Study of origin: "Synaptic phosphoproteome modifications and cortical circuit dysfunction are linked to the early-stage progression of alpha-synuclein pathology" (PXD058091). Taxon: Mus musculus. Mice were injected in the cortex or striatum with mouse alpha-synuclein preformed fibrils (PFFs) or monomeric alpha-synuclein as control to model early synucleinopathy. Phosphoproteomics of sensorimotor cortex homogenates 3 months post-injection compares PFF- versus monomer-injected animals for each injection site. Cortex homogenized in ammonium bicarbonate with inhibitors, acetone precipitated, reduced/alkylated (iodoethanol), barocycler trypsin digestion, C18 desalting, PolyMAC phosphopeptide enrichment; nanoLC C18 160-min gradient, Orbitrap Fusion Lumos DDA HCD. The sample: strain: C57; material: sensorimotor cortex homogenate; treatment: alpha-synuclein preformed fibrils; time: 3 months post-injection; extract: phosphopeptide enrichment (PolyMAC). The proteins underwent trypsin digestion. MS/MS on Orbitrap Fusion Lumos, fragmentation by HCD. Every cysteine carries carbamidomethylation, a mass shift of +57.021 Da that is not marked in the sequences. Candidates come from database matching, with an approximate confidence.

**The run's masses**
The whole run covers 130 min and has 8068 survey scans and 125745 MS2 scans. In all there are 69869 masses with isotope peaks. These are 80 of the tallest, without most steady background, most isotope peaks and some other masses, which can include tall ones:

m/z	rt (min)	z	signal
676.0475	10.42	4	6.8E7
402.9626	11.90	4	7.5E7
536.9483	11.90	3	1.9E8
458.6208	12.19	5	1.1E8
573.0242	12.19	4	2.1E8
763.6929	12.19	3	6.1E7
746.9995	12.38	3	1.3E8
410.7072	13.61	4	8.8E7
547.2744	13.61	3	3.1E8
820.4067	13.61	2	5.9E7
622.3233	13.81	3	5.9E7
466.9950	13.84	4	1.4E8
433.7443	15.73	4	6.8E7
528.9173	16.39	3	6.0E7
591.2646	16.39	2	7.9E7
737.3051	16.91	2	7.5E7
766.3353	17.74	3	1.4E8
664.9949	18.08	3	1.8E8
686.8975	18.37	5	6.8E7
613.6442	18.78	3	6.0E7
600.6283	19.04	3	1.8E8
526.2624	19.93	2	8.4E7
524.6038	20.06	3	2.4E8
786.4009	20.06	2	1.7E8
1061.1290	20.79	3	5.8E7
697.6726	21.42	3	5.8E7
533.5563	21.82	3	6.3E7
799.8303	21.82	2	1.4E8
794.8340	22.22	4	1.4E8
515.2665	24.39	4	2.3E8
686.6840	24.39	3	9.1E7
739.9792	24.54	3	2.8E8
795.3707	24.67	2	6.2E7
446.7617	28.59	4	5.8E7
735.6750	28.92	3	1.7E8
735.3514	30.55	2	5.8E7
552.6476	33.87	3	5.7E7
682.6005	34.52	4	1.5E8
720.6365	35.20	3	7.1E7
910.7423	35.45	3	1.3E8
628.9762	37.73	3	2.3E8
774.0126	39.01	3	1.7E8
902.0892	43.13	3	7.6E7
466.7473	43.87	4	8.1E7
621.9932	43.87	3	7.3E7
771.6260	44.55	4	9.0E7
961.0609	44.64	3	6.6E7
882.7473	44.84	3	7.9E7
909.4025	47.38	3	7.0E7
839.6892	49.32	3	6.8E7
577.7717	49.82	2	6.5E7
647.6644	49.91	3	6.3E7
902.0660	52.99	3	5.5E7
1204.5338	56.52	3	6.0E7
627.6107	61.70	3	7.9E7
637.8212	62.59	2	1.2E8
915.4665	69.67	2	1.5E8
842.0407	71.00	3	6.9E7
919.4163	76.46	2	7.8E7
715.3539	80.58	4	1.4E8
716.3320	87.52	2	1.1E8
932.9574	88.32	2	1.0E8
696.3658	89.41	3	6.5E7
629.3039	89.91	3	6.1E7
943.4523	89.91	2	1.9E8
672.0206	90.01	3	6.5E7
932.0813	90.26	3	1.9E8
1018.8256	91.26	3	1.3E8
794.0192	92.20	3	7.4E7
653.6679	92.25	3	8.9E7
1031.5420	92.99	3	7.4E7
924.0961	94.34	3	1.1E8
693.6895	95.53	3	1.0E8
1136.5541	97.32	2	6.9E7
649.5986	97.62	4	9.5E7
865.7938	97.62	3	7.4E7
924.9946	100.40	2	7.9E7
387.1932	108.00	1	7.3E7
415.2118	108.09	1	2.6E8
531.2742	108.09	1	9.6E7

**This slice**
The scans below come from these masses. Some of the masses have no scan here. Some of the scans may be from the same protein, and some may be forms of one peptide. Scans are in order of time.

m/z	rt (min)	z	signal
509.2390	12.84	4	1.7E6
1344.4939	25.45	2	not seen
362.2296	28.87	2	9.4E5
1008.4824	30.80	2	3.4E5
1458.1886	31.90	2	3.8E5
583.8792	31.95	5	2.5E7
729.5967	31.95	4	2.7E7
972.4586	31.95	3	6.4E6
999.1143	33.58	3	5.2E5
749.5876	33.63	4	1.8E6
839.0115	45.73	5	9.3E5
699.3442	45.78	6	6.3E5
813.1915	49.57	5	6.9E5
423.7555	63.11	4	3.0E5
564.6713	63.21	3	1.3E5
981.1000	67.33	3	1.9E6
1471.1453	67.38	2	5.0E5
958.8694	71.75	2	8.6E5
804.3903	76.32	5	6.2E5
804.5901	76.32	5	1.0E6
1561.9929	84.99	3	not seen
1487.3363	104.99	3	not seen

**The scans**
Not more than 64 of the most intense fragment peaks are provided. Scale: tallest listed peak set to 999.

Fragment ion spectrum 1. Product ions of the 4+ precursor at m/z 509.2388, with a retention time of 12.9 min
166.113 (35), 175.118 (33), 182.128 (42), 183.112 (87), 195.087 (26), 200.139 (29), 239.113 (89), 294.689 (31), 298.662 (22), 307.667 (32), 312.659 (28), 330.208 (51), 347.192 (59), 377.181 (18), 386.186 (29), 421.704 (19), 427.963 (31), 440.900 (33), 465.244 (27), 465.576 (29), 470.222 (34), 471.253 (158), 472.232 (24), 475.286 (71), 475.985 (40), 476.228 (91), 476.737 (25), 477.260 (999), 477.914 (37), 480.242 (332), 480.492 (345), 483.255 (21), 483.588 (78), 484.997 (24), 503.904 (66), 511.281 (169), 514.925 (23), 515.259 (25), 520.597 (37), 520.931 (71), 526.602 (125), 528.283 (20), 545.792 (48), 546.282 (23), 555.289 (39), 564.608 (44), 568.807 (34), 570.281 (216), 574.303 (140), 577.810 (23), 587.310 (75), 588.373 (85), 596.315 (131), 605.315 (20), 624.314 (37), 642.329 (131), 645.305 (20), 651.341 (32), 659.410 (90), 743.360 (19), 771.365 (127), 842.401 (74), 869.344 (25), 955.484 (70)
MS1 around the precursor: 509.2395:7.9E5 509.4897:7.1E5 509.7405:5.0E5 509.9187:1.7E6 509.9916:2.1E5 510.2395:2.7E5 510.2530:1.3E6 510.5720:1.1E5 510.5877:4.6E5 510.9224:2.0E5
Matched peaks: no ion series assigned
Rank 1: no reliable match

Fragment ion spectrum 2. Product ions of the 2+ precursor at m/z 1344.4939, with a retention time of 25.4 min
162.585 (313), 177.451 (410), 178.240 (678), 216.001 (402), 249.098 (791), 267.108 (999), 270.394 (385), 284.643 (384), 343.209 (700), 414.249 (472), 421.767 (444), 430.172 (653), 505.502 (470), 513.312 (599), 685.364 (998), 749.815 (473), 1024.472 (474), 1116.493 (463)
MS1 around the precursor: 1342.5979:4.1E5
Matched peaks: b2-H2O+ 249.098, b2+ 267.108, y3+ 343.209, y4+ 414.249, b3+ 430.172, y5+ 513.312, y7+ 685.364
Rank 1: EHYS[+79.9663]DSEEEEEEGEEDGDVAPAR (prob. 0.45) or EHYSDS[+79.9663]EEEEEEGEEDGDVAPAR (prob. 0.45)
From: Inner nuclear membrane protein Man1 (Lemd3, Q9WU40)

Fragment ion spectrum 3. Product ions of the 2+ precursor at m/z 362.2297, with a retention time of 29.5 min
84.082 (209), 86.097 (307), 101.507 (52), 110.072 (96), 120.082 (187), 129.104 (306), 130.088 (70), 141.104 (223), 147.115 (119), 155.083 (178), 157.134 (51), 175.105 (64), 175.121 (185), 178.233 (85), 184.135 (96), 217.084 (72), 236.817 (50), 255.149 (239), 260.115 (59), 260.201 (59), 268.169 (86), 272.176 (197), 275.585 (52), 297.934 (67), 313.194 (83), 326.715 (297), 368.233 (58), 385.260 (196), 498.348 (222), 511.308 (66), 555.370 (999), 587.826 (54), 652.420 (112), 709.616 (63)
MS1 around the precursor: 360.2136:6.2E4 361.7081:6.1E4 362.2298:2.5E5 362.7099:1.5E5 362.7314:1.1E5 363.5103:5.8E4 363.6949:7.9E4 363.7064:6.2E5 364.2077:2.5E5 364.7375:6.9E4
Matched peaks: no ion series assigned
Rank 1: no peptide assigned

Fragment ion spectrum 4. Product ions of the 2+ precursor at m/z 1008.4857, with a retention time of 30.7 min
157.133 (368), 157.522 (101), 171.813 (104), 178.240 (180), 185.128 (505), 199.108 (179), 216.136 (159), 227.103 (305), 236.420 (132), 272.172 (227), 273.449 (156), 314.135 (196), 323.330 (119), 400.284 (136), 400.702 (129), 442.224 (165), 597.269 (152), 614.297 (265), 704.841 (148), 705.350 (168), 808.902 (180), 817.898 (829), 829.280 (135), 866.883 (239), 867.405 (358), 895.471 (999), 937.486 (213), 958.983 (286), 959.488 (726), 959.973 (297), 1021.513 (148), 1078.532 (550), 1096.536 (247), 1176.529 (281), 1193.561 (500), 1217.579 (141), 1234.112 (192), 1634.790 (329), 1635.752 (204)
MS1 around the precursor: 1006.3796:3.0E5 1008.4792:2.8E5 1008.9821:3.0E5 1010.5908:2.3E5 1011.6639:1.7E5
Matched peaks: a2+ 157.133, b2+ 185.128, int PE-CO 199.108, int SK 216.136, int PE 227.103, y2+ 272.172, int PES 314.135, y5-NH3+ 597.269, y5+ 614.297, y14-H3PO4++ 704.841, y16-H3PO4++ 817.898, y16++ 866.883, y8+ 895.471, precursor-H3PO4++ 959.488, y10-H3PO4+ 1021.513, y11-H3PO4+ 1078.532, y12-H3PO4+ 1193.561, y16-H3PO4+ 1634.790
Rank 1: AIVPESKN[+0.9840]GGS[+79.9663]PALNNNPR (prob. 0.90)
From: Phospholipid phosphatase 3 (Plpp3, Q99JY8)

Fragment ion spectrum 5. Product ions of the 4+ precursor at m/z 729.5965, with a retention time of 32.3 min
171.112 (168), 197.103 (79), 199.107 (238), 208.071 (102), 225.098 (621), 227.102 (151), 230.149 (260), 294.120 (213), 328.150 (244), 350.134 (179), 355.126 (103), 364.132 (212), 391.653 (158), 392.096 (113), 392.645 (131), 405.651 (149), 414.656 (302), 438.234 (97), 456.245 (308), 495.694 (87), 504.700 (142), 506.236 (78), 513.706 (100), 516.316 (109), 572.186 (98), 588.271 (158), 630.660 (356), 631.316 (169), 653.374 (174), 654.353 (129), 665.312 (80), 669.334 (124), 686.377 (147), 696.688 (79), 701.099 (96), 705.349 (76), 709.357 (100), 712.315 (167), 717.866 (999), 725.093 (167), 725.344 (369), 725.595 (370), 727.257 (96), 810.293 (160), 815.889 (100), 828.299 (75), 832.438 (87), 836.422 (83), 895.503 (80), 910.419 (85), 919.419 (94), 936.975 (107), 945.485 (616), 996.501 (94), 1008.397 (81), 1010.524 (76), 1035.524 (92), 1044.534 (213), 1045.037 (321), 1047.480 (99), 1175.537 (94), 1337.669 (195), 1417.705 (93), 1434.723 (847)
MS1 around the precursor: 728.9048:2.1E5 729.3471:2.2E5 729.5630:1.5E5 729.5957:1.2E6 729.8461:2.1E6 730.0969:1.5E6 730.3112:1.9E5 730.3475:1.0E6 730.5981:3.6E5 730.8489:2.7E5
Matched peaks: int PT-CO 171.112, a2+ 197.103, int PT 199.107, b2+ 225.098, int PE 227.102, int TK 230.149, b3-H3PO4+ 294.120, int TPE 328.150, b6-H2O++ 355.126, b6++ 364.132, b3+ 392.096, b7-H2O++ 405.651, b7++ 414.656, int PETK 456.245, b9-H2O++ 504.700, b9++ 513.706, y4+ 516.316, b5-H2O+ 572.186, y16+++ 630.660, y5+ 653.374, y11++ 669.334, y18+++ 696.688, y12-NH3++ 709.357, y12++ 717.866, precursor-H2O++++ 725.093, precursor-NH3++++ 725.344, precursor-NH3++++ isotope 725.595, b6+ 727.257, b7-H2O+ 810.293, b7+ 828.299, y14++ 832.438, y7+ 895.503, y16-NH3++ 936.975, y16++ 945.485, b9-H2O+ 1008.397, y8+ 1010.524, y18-H2O++ 1035.524, y18++ 1044.534, y18++ isotope 1045.037, y11+ 1337.669, y12-NH3+ 1417.705, y12+ 1434.723
Rank 1: SHS[+79.9663]PTHTPTPETKPPTEDELHQQIK (prob. 0.99)
From: Regulator of G-protein signaling 7 (Rgs7, O54829)

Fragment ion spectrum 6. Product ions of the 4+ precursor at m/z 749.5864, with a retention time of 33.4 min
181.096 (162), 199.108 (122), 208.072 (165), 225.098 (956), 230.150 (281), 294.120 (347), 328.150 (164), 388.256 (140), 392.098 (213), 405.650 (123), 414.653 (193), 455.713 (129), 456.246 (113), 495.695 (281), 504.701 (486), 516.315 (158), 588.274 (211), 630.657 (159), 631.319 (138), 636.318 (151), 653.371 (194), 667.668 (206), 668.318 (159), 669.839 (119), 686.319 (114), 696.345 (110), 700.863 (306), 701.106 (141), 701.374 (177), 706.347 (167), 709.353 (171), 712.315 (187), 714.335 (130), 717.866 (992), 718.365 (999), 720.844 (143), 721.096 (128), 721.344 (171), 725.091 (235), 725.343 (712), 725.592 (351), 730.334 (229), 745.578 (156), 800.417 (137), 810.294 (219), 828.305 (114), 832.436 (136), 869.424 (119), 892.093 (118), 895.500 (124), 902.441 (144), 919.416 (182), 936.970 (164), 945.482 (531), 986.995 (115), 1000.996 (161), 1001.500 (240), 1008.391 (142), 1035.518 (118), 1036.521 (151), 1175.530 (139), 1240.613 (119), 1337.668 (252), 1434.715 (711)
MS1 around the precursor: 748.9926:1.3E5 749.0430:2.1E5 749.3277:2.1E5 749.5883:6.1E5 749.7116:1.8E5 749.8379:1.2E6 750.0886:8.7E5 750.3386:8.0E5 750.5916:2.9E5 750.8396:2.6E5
Compared with scan 5, this peptide measures about 79.96 Da heavier. The peaks in common include scan 5's y5+, y7+, y11+, y12+, y12++, y14++, y16++ and y16+++.
Matched peaks: int PT-H2O 181.096, int PT 199.108, b2+ 225.098, int TK 230.150, b3-H3PO4+ 294.120, int PET 328.150, y3+ 388.256, b3+ 392.098, b7-H2O++ 405.650, b7++ 414.653, int PETK 456.246, b9-H3PO4++ 504.701, y4+ 516.315, y16+++ 630.657, y5+ 653.371, y12-NH3++ 709.353, y12++ 717.866, y12++ isotope 718.365, precursor-H3PO4++++ 725.091, precursor-H3PO4++++ isotope 725.343, precursor-H3PO4++++ 2nd isotope 725.592, b7-H3PO4+ 730.334, b7-H2O+ 810.294, b7+ 828.305, y14++ 832.436, y7+ 895.500, y16-NH3++ 936.970, y16++ 945.482, y17-H3PO4++ 986.995, b9-H3PO4+ 1008.391, y18-H3PO4++ 1035.518, y10+ 1240.613, y11+ 1337.668, y12+ 1434.715
Rank 1: SHS[+79.9663]PTHTPT[+79.9663]PETKPPTEDELHQQIK (prob. 0.95)
From: Regulator of G-protein signaling 7 (Rgs7, O54829)

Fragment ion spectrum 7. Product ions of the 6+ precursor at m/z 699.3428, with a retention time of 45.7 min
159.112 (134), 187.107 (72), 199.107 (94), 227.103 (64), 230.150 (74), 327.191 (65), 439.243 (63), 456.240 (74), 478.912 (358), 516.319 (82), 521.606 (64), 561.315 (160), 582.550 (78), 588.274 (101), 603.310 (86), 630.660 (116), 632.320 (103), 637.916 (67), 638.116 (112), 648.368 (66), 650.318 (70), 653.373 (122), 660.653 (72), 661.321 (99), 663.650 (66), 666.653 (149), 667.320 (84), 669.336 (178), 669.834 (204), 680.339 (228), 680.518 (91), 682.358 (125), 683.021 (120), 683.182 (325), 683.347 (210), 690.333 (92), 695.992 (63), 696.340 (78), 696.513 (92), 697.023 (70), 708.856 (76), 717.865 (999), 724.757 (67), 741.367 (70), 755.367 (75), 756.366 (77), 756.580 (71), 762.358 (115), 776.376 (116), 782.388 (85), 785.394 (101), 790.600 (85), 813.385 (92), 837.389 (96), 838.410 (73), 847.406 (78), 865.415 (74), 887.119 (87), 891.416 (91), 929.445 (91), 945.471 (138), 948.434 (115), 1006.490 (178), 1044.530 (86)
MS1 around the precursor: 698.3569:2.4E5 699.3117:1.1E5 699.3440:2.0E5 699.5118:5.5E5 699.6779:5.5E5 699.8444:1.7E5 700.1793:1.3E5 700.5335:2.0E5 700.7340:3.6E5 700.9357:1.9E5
Matched peaks: b2-NH3+ 199.107, y5++ 327.191, y7-H2O++ 439.243, y12+++ 478.912, y4+ 516.319, y13+++ 521.606, y16+++ 630.660, b6+ 648.368, y5+ 653.373, y11++ 669.336, y11++ isotope 669.834, precursor-NH3^6 696.340, precursor-NH3^6 isotope 696.513, y12-H2O++ 708.856, y12++ 717.865, b13-H3PO4++ 741.367, y16++ 945.471, b9+ 1006.490, y18++ 1044.530
Rank 1: KSVYGLQN[+0.9840]DIRS[+79.9663]HSPTHTPTPETKPPTEDELHQQIK selected as M+1 (prob. 0.60) or KSVYGLQ[+0.9840]NDIRS[+79.9663]HSPTHTPTPETKPPTEDELHQQIK selected as M+1 (prob. 0.15) or KSVYGLQNDIRSHS[+79.9663]PTHTPTPETKPPTEDELHQQIK selected as M+2 (prob. 0.10)
From: Regulator of G-protein signaling 7 (Rgs7, O54829)

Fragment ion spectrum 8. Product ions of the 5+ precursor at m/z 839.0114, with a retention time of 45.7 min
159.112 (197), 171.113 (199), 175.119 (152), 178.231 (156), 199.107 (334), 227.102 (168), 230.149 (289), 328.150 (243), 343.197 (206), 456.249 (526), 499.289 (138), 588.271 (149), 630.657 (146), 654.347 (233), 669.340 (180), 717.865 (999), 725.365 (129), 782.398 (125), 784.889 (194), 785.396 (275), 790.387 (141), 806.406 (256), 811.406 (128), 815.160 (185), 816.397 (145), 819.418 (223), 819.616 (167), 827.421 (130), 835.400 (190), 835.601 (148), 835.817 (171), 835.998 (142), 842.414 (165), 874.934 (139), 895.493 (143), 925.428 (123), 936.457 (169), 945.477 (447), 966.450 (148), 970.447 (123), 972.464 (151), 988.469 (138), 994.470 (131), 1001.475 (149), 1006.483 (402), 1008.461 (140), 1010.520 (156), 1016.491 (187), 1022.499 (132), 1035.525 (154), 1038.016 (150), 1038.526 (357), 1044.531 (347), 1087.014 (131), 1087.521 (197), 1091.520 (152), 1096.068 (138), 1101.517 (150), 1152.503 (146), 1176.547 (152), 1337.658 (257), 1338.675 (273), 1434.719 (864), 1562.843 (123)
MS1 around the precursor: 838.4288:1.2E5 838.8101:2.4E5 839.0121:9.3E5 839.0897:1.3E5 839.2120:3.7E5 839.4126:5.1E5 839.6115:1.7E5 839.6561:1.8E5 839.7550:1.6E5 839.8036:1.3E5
Matched peaks: b2-NH3+ 199.107, int TPE 328.150, y4-NH3+ 499.289, b15+++ 588.271, y16+++ 630.657, int PTPETK 654.347, y11++ 669.340, y12++ 717.865, y7+ 895.493, y16++ 945.477, y25+++ 972.464, b9-NH3+ 988.469, y8+ 1010.520, y18-H2O++ 1035.525, y18++ 1044.531, b19-NH3++ 1091.520, y11+ 1337.658, y12+ 1434.719, y13+ 1562.843
Rank 1: KSVYGLQNDIRSHS[+79.9663]PTHTPTPETKPPTEDELHQQIK selected as M+2 (prob. 0.35) or KSVY[+79.9663]GLQN[+0.9840]DIRSHSPTHTPTPETKPPTEDELHQQIK selected as M+1 (prob. 0.15) or KSVY[+79.9663]GLQNDIRSHSPTHTPTPETKPPTEDELHQQIK selected as M+2 (prob. 0.15) or KSVYGLQNDIRSHSPTHT[+79.9663]PTPETKPPTEDELHQQIK selected as M+2 (prob. 0.05)
From: Regulator of G-protein signaling 7 (Rgs7, O54829), if the peptide is right

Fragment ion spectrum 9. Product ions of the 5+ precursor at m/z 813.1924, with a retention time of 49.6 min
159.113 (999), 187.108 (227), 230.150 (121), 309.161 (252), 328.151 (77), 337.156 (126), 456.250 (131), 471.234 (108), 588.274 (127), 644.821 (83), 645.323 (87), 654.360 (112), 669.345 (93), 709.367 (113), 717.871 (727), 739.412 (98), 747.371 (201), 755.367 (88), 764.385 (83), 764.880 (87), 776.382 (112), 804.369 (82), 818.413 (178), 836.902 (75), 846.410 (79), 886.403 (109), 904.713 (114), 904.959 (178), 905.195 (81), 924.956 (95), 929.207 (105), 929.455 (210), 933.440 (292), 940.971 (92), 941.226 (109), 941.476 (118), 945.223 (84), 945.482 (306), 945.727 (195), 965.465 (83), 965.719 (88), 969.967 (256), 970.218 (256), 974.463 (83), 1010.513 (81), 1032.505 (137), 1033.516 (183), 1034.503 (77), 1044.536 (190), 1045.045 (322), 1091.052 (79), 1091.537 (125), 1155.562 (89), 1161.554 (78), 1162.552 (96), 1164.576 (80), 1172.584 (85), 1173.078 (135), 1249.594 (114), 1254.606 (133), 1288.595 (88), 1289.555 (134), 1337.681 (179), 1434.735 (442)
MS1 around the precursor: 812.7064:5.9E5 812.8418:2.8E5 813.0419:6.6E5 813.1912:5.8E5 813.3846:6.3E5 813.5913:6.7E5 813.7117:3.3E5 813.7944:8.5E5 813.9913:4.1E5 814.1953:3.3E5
Matched peaks: a2+ 159.113, b2+ 187.108, int TPE 328.151, int PETK 456.250, y11++ 669.345, y12-NH3++ 709.367, y12++ 717.871, y16++ 945.482, y8+ 1010.513, y18++ 1044.536, y18++ isotope 1045.045, y11+ 1337.681, y12+ 1434.735
Rank 1: SVYGLQNDIRSHS[+79.9663]PTHTPTPETKPPTEDELHQQIK selected as M+1 (prob. 0.25) or SVY[+79.9663]GLQNDIRSHSPTHTPTPETKPPTEDELHQQIK selected as M+1 (prob. 0.15) or SVYGLQNDIRSHSPTHT[+79.9663]PTPETKPPTEDELHQQIK selected as M+1 (prob. 0.10)
From: Regulator of G-protein signaling 7 (Rgs7, O54829), if the peptide is right

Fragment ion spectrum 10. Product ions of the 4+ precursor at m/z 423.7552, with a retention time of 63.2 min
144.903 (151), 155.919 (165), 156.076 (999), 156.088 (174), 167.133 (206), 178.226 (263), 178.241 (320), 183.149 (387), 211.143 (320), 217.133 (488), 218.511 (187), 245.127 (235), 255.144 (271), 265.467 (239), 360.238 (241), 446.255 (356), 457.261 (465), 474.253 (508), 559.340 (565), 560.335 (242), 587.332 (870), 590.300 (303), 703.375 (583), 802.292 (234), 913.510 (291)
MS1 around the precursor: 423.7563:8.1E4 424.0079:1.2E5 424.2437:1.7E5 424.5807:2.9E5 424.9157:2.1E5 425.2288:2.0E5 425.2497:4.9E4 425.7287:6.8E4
Matched peaks: y1+ 156.076, y2+ 255.144, a4+ 446.255, b4+ 474.253, a5+ 559.340, b5+ 587.332
Rank 1: MRSVLISLKQAPLVH (prob. 0.90)
From: Clathrin light chain A (Clta, O08585)

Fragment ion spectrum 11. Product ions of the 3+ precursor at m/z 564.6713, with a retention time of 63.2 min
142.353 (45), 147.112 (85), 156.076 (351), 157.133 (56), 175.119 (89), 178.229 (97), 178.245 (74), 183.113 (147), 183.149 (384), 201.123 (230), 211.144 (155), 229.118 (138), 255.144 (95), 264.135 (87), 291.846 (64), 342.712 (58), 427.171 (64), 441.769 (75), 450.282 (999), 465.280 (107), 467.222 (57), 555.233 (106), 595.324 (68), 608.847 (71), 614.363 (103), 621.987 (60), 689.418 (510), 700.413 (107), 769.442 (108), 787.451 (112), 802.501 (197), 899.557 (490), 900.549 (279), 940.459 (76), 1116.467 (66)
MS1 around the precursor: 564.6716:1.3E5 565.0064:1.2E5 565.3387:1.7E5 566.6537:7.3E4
Matched peaks: y1+ 156.076, y2+ 255.144, b8-H2O++ 441.769, y4+ 465.280, b11++ 614.363, b6+ 700.413, b7-H2O+ 769.442, b7+ 787.451
Rank 1: MRSVLISLKQAPLVH (prob. 0.90)
From: Clathrin light chain A (Clta, O08585)

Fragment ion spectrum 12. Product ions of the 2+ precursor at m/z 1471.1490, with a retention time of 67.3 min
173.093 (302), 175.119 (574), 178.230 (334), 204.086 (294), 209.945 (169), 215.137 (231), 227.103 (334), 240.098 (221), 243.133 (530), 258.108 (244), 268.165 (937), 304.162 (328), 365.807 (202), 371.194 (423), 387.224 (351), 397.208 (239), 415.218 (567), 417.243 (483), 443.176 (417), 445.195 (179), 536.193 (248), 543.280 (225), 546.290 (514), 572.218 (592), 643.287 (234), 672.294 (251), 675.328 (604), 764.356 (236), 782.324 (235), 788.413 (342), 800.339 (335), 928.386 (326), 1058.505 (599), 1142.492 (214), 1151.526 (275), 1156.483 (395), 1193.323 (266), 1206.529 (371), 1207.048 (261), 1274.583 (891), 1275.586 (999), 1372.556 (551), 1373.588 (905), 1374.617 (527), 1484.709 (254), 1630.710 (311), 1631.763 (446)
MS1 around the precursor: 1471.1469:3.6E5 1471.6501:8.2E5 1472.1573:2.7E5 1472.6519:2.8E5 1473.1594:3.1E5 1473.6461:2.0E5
Matched peaks: b2+ 173.093, y1+ 175.119, int TL 215.137, int PE 227.103, int EQ-H2O 240.098, int LE 243.133, int EQ 258.108, b3-H2O+ 268.165, y2+ 304.162, int LEQ 371.194, a4+ 387.224, b4-H2O+ 397.208, b4+ 415.218, y3+ 417.243, int PETD 443.176, int TDEV 445.195, b5+ 543.280, y4+ 546.290, int PETDE 572.218, y5+ 675.328, y6+ 788.413, y13++ 800.339, y9-H3PO4+ 1058.505, y19-H2O++ 1142.492, y9+ 1156.483, y11-H3PO4+ 1274.583, y11-H3PO4+ isotope 1275.586, y11+ 1372.556
Rank 1: ATLEQPETDEVEQVSESNS[+79.9663]IEELER (prob. 0.85) or ATLEQPETDEVEQVSES[+79.9663]NSIEELER (prob. 0.15)
From: STE20-like serine/threonine-protein kinase (Slk, O54988)

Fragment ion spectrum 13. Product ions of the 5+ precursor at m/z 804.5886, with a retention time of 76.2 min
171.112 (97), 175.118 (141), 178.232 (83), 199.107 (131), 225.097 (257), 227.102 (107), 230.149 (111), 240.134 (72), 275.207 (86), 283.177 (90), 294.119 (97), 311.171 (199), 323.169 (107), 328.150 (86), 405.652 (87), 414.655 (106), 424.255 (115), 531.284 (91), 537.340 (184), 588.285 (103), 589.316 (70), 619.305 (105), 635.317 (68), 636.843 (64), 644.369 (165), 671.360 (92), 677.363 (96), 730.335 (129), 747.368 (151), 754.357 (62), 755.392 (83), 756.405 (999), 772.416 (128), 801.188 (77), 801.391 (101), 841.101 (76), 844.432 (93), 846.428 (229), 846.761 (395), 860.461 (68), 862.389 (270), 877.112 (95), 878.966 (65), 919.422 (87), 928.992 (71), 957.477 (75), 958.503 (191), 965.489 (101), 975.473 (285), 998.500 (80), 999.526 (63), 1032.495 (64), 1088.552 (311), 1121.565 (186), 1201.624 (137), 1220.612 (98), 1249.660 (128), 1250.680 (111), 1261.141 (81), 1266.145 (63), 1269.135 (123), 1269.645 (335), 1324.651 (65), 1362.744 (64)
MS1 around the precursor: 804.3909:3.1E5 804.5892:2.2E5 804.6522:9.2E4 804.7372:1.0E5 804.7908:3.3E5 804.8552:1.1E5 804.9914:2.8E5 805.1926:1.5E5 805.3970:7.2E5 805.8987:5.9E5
Matched peaks: y1+ 175.118, b2+ 225.097, b3-H3PO4+ 294.119, int TPE 328.150, b7-H2O++ 405.652, b7++ 414.655, int TKPP 424.255, y4+ 531.284, y5+ 644.369, y6-NH3+ 755.392, y20+++ 846.428, y20+++ isotope 846.761, y7+ 958.503, y15++ 999.526, y8+ 1121.565, y19++ 1220.612, y9+ 1249.660, y20++ 1269.135, y20++ isotope 1269.645, y10+ 1362.744
Rank 1: SHS[+79.9663]PTHTPTPETKPPTEDELHQQIKYWQIQLDR selected as M+1 (prob. 0.75) or SHSPTHT[+79.9663]PTPETKPPTEDELHQQIKYWQIQLDR selected as M+1 (prob. 0.05)
From: Regulator of G-protein signaling 7 (Rgs7, O54829), if the peptide is right

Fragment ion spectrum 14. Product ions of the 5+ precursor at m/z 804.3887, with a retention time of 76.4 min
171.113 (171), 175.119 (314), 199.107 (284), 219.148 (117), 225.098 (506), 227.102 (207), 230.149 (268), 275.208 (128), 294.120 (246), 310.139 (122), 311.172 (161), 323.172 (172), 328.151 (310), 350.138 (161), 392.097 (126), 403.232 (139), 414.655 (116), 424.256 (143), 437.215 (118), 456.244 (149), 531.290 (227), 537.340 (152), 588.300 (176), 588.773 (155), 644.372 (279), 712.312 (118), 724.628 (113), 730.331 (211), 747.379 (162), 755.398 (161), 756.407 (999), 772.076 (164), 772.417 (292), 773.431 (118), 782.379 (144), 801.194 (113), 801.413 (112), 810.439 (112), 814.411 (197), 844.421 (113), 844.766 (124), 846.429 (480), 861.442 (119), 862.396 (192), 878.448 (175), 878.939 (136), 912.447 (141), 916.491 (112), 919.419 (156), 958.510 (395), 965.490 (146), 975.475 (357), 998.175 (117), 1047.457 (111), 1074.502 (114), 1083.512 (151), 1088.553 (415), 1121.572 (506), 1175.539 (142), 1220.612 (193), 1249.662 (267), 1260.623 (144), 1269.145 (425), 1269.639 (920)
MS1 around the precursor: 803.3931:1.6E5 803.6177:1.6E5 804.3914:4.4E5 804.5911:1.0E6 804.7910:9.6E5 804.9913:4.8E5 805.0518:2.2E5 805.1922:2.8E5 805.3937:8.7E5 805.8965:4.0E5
Relative to scan 6, the neutral mass is about 1022.59 Da heavier. Shared peaks include that scan's b2+, b3+ and b7++.
Matched peaks: y1+ 175.119, b2+ 225.098, b3-H3PO4+ 294.120, int TPE-H2O 310.139, int TPE 328.151, b3+ 392.097, y3+ 403.232, b7++ 414.655, int TKPP 424.256, int PTHT 437.215, int PETK 456.244, y4+ 531.290, y5+ 644.372, b7-H3PO4+ 730.331, y6-NH3+ 755.398, y20+++ 846.429, y7+ 958.510, y24+++ 998.175, y8+ 1121.572, y19++ 1220.612, y9+ 1249.662, y20-NH3++ 1260.623, y20++ 1269.145, y20++ isotope 1269.639
Rank 1: SHS[+79.9663]PTHTPTPETKPPTEDELHQQIKYWQIQLDR (prob. 0.90)
From: Regulator of G-protein signaling 7 (Rgs7, O54829)

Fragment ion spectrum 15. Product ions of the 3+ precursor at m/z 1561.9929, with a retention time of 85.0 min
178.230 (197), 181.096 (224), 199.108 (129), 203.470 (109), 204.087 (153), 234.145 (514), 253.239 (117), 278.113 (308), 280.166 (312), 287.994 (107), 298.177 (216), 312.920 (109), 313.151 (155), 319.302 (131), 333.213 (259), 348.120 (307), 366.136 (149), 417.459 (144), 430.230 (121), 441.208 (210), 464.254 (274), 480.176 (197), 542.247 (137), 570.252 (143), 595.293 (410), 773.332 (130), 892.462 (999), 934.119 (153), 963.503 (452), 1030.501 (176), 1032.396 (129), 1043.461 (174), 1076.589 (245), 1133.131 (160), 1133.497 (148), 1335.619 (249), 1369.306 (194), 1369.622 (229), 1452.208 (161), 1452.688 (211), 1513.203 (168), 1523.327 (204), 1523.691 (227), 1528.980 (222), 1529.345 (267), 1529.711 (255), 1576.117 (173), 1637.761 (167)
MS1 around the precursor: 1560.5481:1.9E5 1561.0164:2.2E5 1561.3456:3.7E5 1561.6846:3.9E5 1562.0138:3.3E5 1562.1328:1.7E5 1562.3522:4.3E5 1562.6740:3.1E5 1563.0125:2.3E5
Matched peaks: no ion series assigned
Rank 1: no peptide assigned

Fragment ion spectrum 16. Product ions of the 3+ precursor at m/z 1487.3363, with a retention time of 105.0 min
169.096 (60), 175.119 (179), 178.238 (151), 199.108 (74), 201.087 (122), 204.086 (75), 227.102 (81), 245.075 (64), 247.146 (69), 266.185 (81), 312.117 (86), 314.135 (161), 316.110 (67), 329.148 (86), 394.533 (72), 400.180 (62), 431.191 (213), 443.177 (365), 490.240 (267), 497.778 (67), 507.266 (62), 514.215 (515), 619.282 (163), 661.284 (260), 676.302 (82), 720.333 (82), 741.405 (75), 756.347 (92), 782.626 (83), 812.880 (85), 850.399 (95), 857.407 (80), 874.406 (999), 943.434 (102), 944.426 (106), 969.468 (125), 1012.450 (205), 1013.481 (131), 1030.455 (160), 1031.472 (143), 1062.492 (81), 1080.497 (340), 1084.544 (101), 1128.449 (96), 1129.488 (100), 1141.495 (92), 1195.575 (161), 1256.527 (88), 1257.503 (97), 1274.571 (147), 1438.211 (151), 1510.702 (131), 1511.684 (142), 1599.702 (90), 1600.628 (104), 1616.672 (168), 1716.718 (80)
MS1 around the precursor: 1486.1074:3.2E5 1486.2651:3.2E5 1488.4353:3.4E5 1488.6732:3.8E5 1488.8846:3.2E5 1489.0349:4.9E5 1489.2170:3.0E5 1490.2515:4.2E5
Matched peaks: y1+ 175.119, int VND 329.148, int PFAD 431.191, y3+ 490.240, y4+ 619.282, y5+ 720.333, y7+ 874.406, y8-H3PO4+ 943.434, y9-H3PO4+ 1030.455, y9+ 1128.449, y10+ 1257.503, y13+ 1600.628, y14-H3PO4+ 1616.672
Rank 1: VADEAFYKQPFADLIGYVAAEEAFVNDIDESS[+79.9663]PGTEWER selected as M+1 (prob. 0.85) or VADEAFYKQPFADLIGYVAAEEAFVNDIDES[+79.9663]SPGTEWER selected as M+1 (prob. 0.05)
From: Clathrin light chain A (Clta, O08585)

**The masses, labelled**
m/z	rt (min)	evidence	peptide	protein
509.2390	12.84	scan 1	unknown	-
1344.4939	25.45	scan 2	EHYS[+79.9663]DSEEEEEEGEEDGDVAPAR (site uncertain)	Lemd3
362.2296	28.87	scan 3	unknown	-
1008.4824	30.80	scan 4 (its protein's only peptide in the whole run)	AIVPESKN[+0.9840]GGS[+79.9663]PALNNNPR	Plpp3 (rests on one peptide)
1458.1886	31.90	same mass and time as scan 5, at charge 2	SHS[+79.9663]PTHTPTPETKPPTEDELHQQIK	Rgs7
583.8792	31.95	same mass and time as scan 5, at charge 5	SHS[+79.9663]PTHTPTPETKPPTEDELHQQIK	Rgs7
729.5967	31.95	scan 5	SHS[+79.9663]PTHTPTPETKPPTEDELHQQIK	Rgs7
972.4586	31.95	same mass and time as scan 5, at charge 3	SHS[+79.9663]PTHTPTPETKPPTEDELHQQIK	Rgs7
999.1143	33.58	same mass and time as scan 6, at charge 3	SHS[+79.9663]PTHTPT[+79.9663]PETKPPTEDELHQQIK	Rgs7
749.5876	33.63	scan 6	SHS[+79.9663]PTHTPT[+79.9663]PETKPPTEDELHQQIK	Rgs7
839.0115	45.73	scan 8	KSVYGLQNDIRSHS[+79.9663]PTHTPTPETKPPTEDELHQQIK selected as M+2 (only a guess)	Rgs7, if the peptide is right
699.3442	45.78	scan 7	KSVYGLQN[+0.9840]DIRS[+79.9663]HSPTHTPTPETKPPTEDELHQQIK selected as M+1 (modification uncertain)	Rgs7
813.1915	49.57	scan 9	SVYGLQNDIRSHS[+79.9663]PTHTPTPETKPPTEDELHQQIK selected as M+1 (only a guess)	Rgs7, if the peptide is right
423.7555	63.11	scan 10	MRSVLISLKQAPLVH	Clta
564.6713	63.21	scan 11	MRSVLISLKQAPLVH	Clta
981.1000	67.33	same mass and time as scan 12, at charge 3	ATLEQPETDEVEQVSESNS[+79.9663]IEELER (site uncertain)	Slk
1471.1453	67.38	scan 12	ATLEQPETDEVEQVSESNS[+79.9663]IEELER (site uncertain)	Slk
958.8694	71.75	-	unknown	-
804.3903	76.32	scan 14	SHS[+79.9663]PTHTPTPETKPPTEDELHQQIKYWQIQLDR	Rgs7
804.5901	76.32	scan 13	SHS[+79.9663]PTHTPTPETKPPTEDELHQQIKYWQIQLDR selected as M+1 (uncertain)	Rgs7, if the peptide is right
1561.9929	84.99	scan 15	unknown	-
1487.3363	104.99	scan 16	VADEAFYKQPFADLIGYVAAEEAFVNDIDESS[+79.9663]PGTEWER selected as M+1 (site uncertain)	Clta

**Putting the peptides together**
- Scans 5, 6, 7 and 14: 3 peptides of Regulator of G-protein signaling 7 (Rgs7, O54829). These scans cover residues 228-271 of its 469 residues. Scans 8, 9 and 13 may belong here too.
- Scans 10, 11 and 16: 2 peptides of Clathrin light chain A (Clta, O08585). These scans cover residues 162-200 and 221-235 of its 235 residues.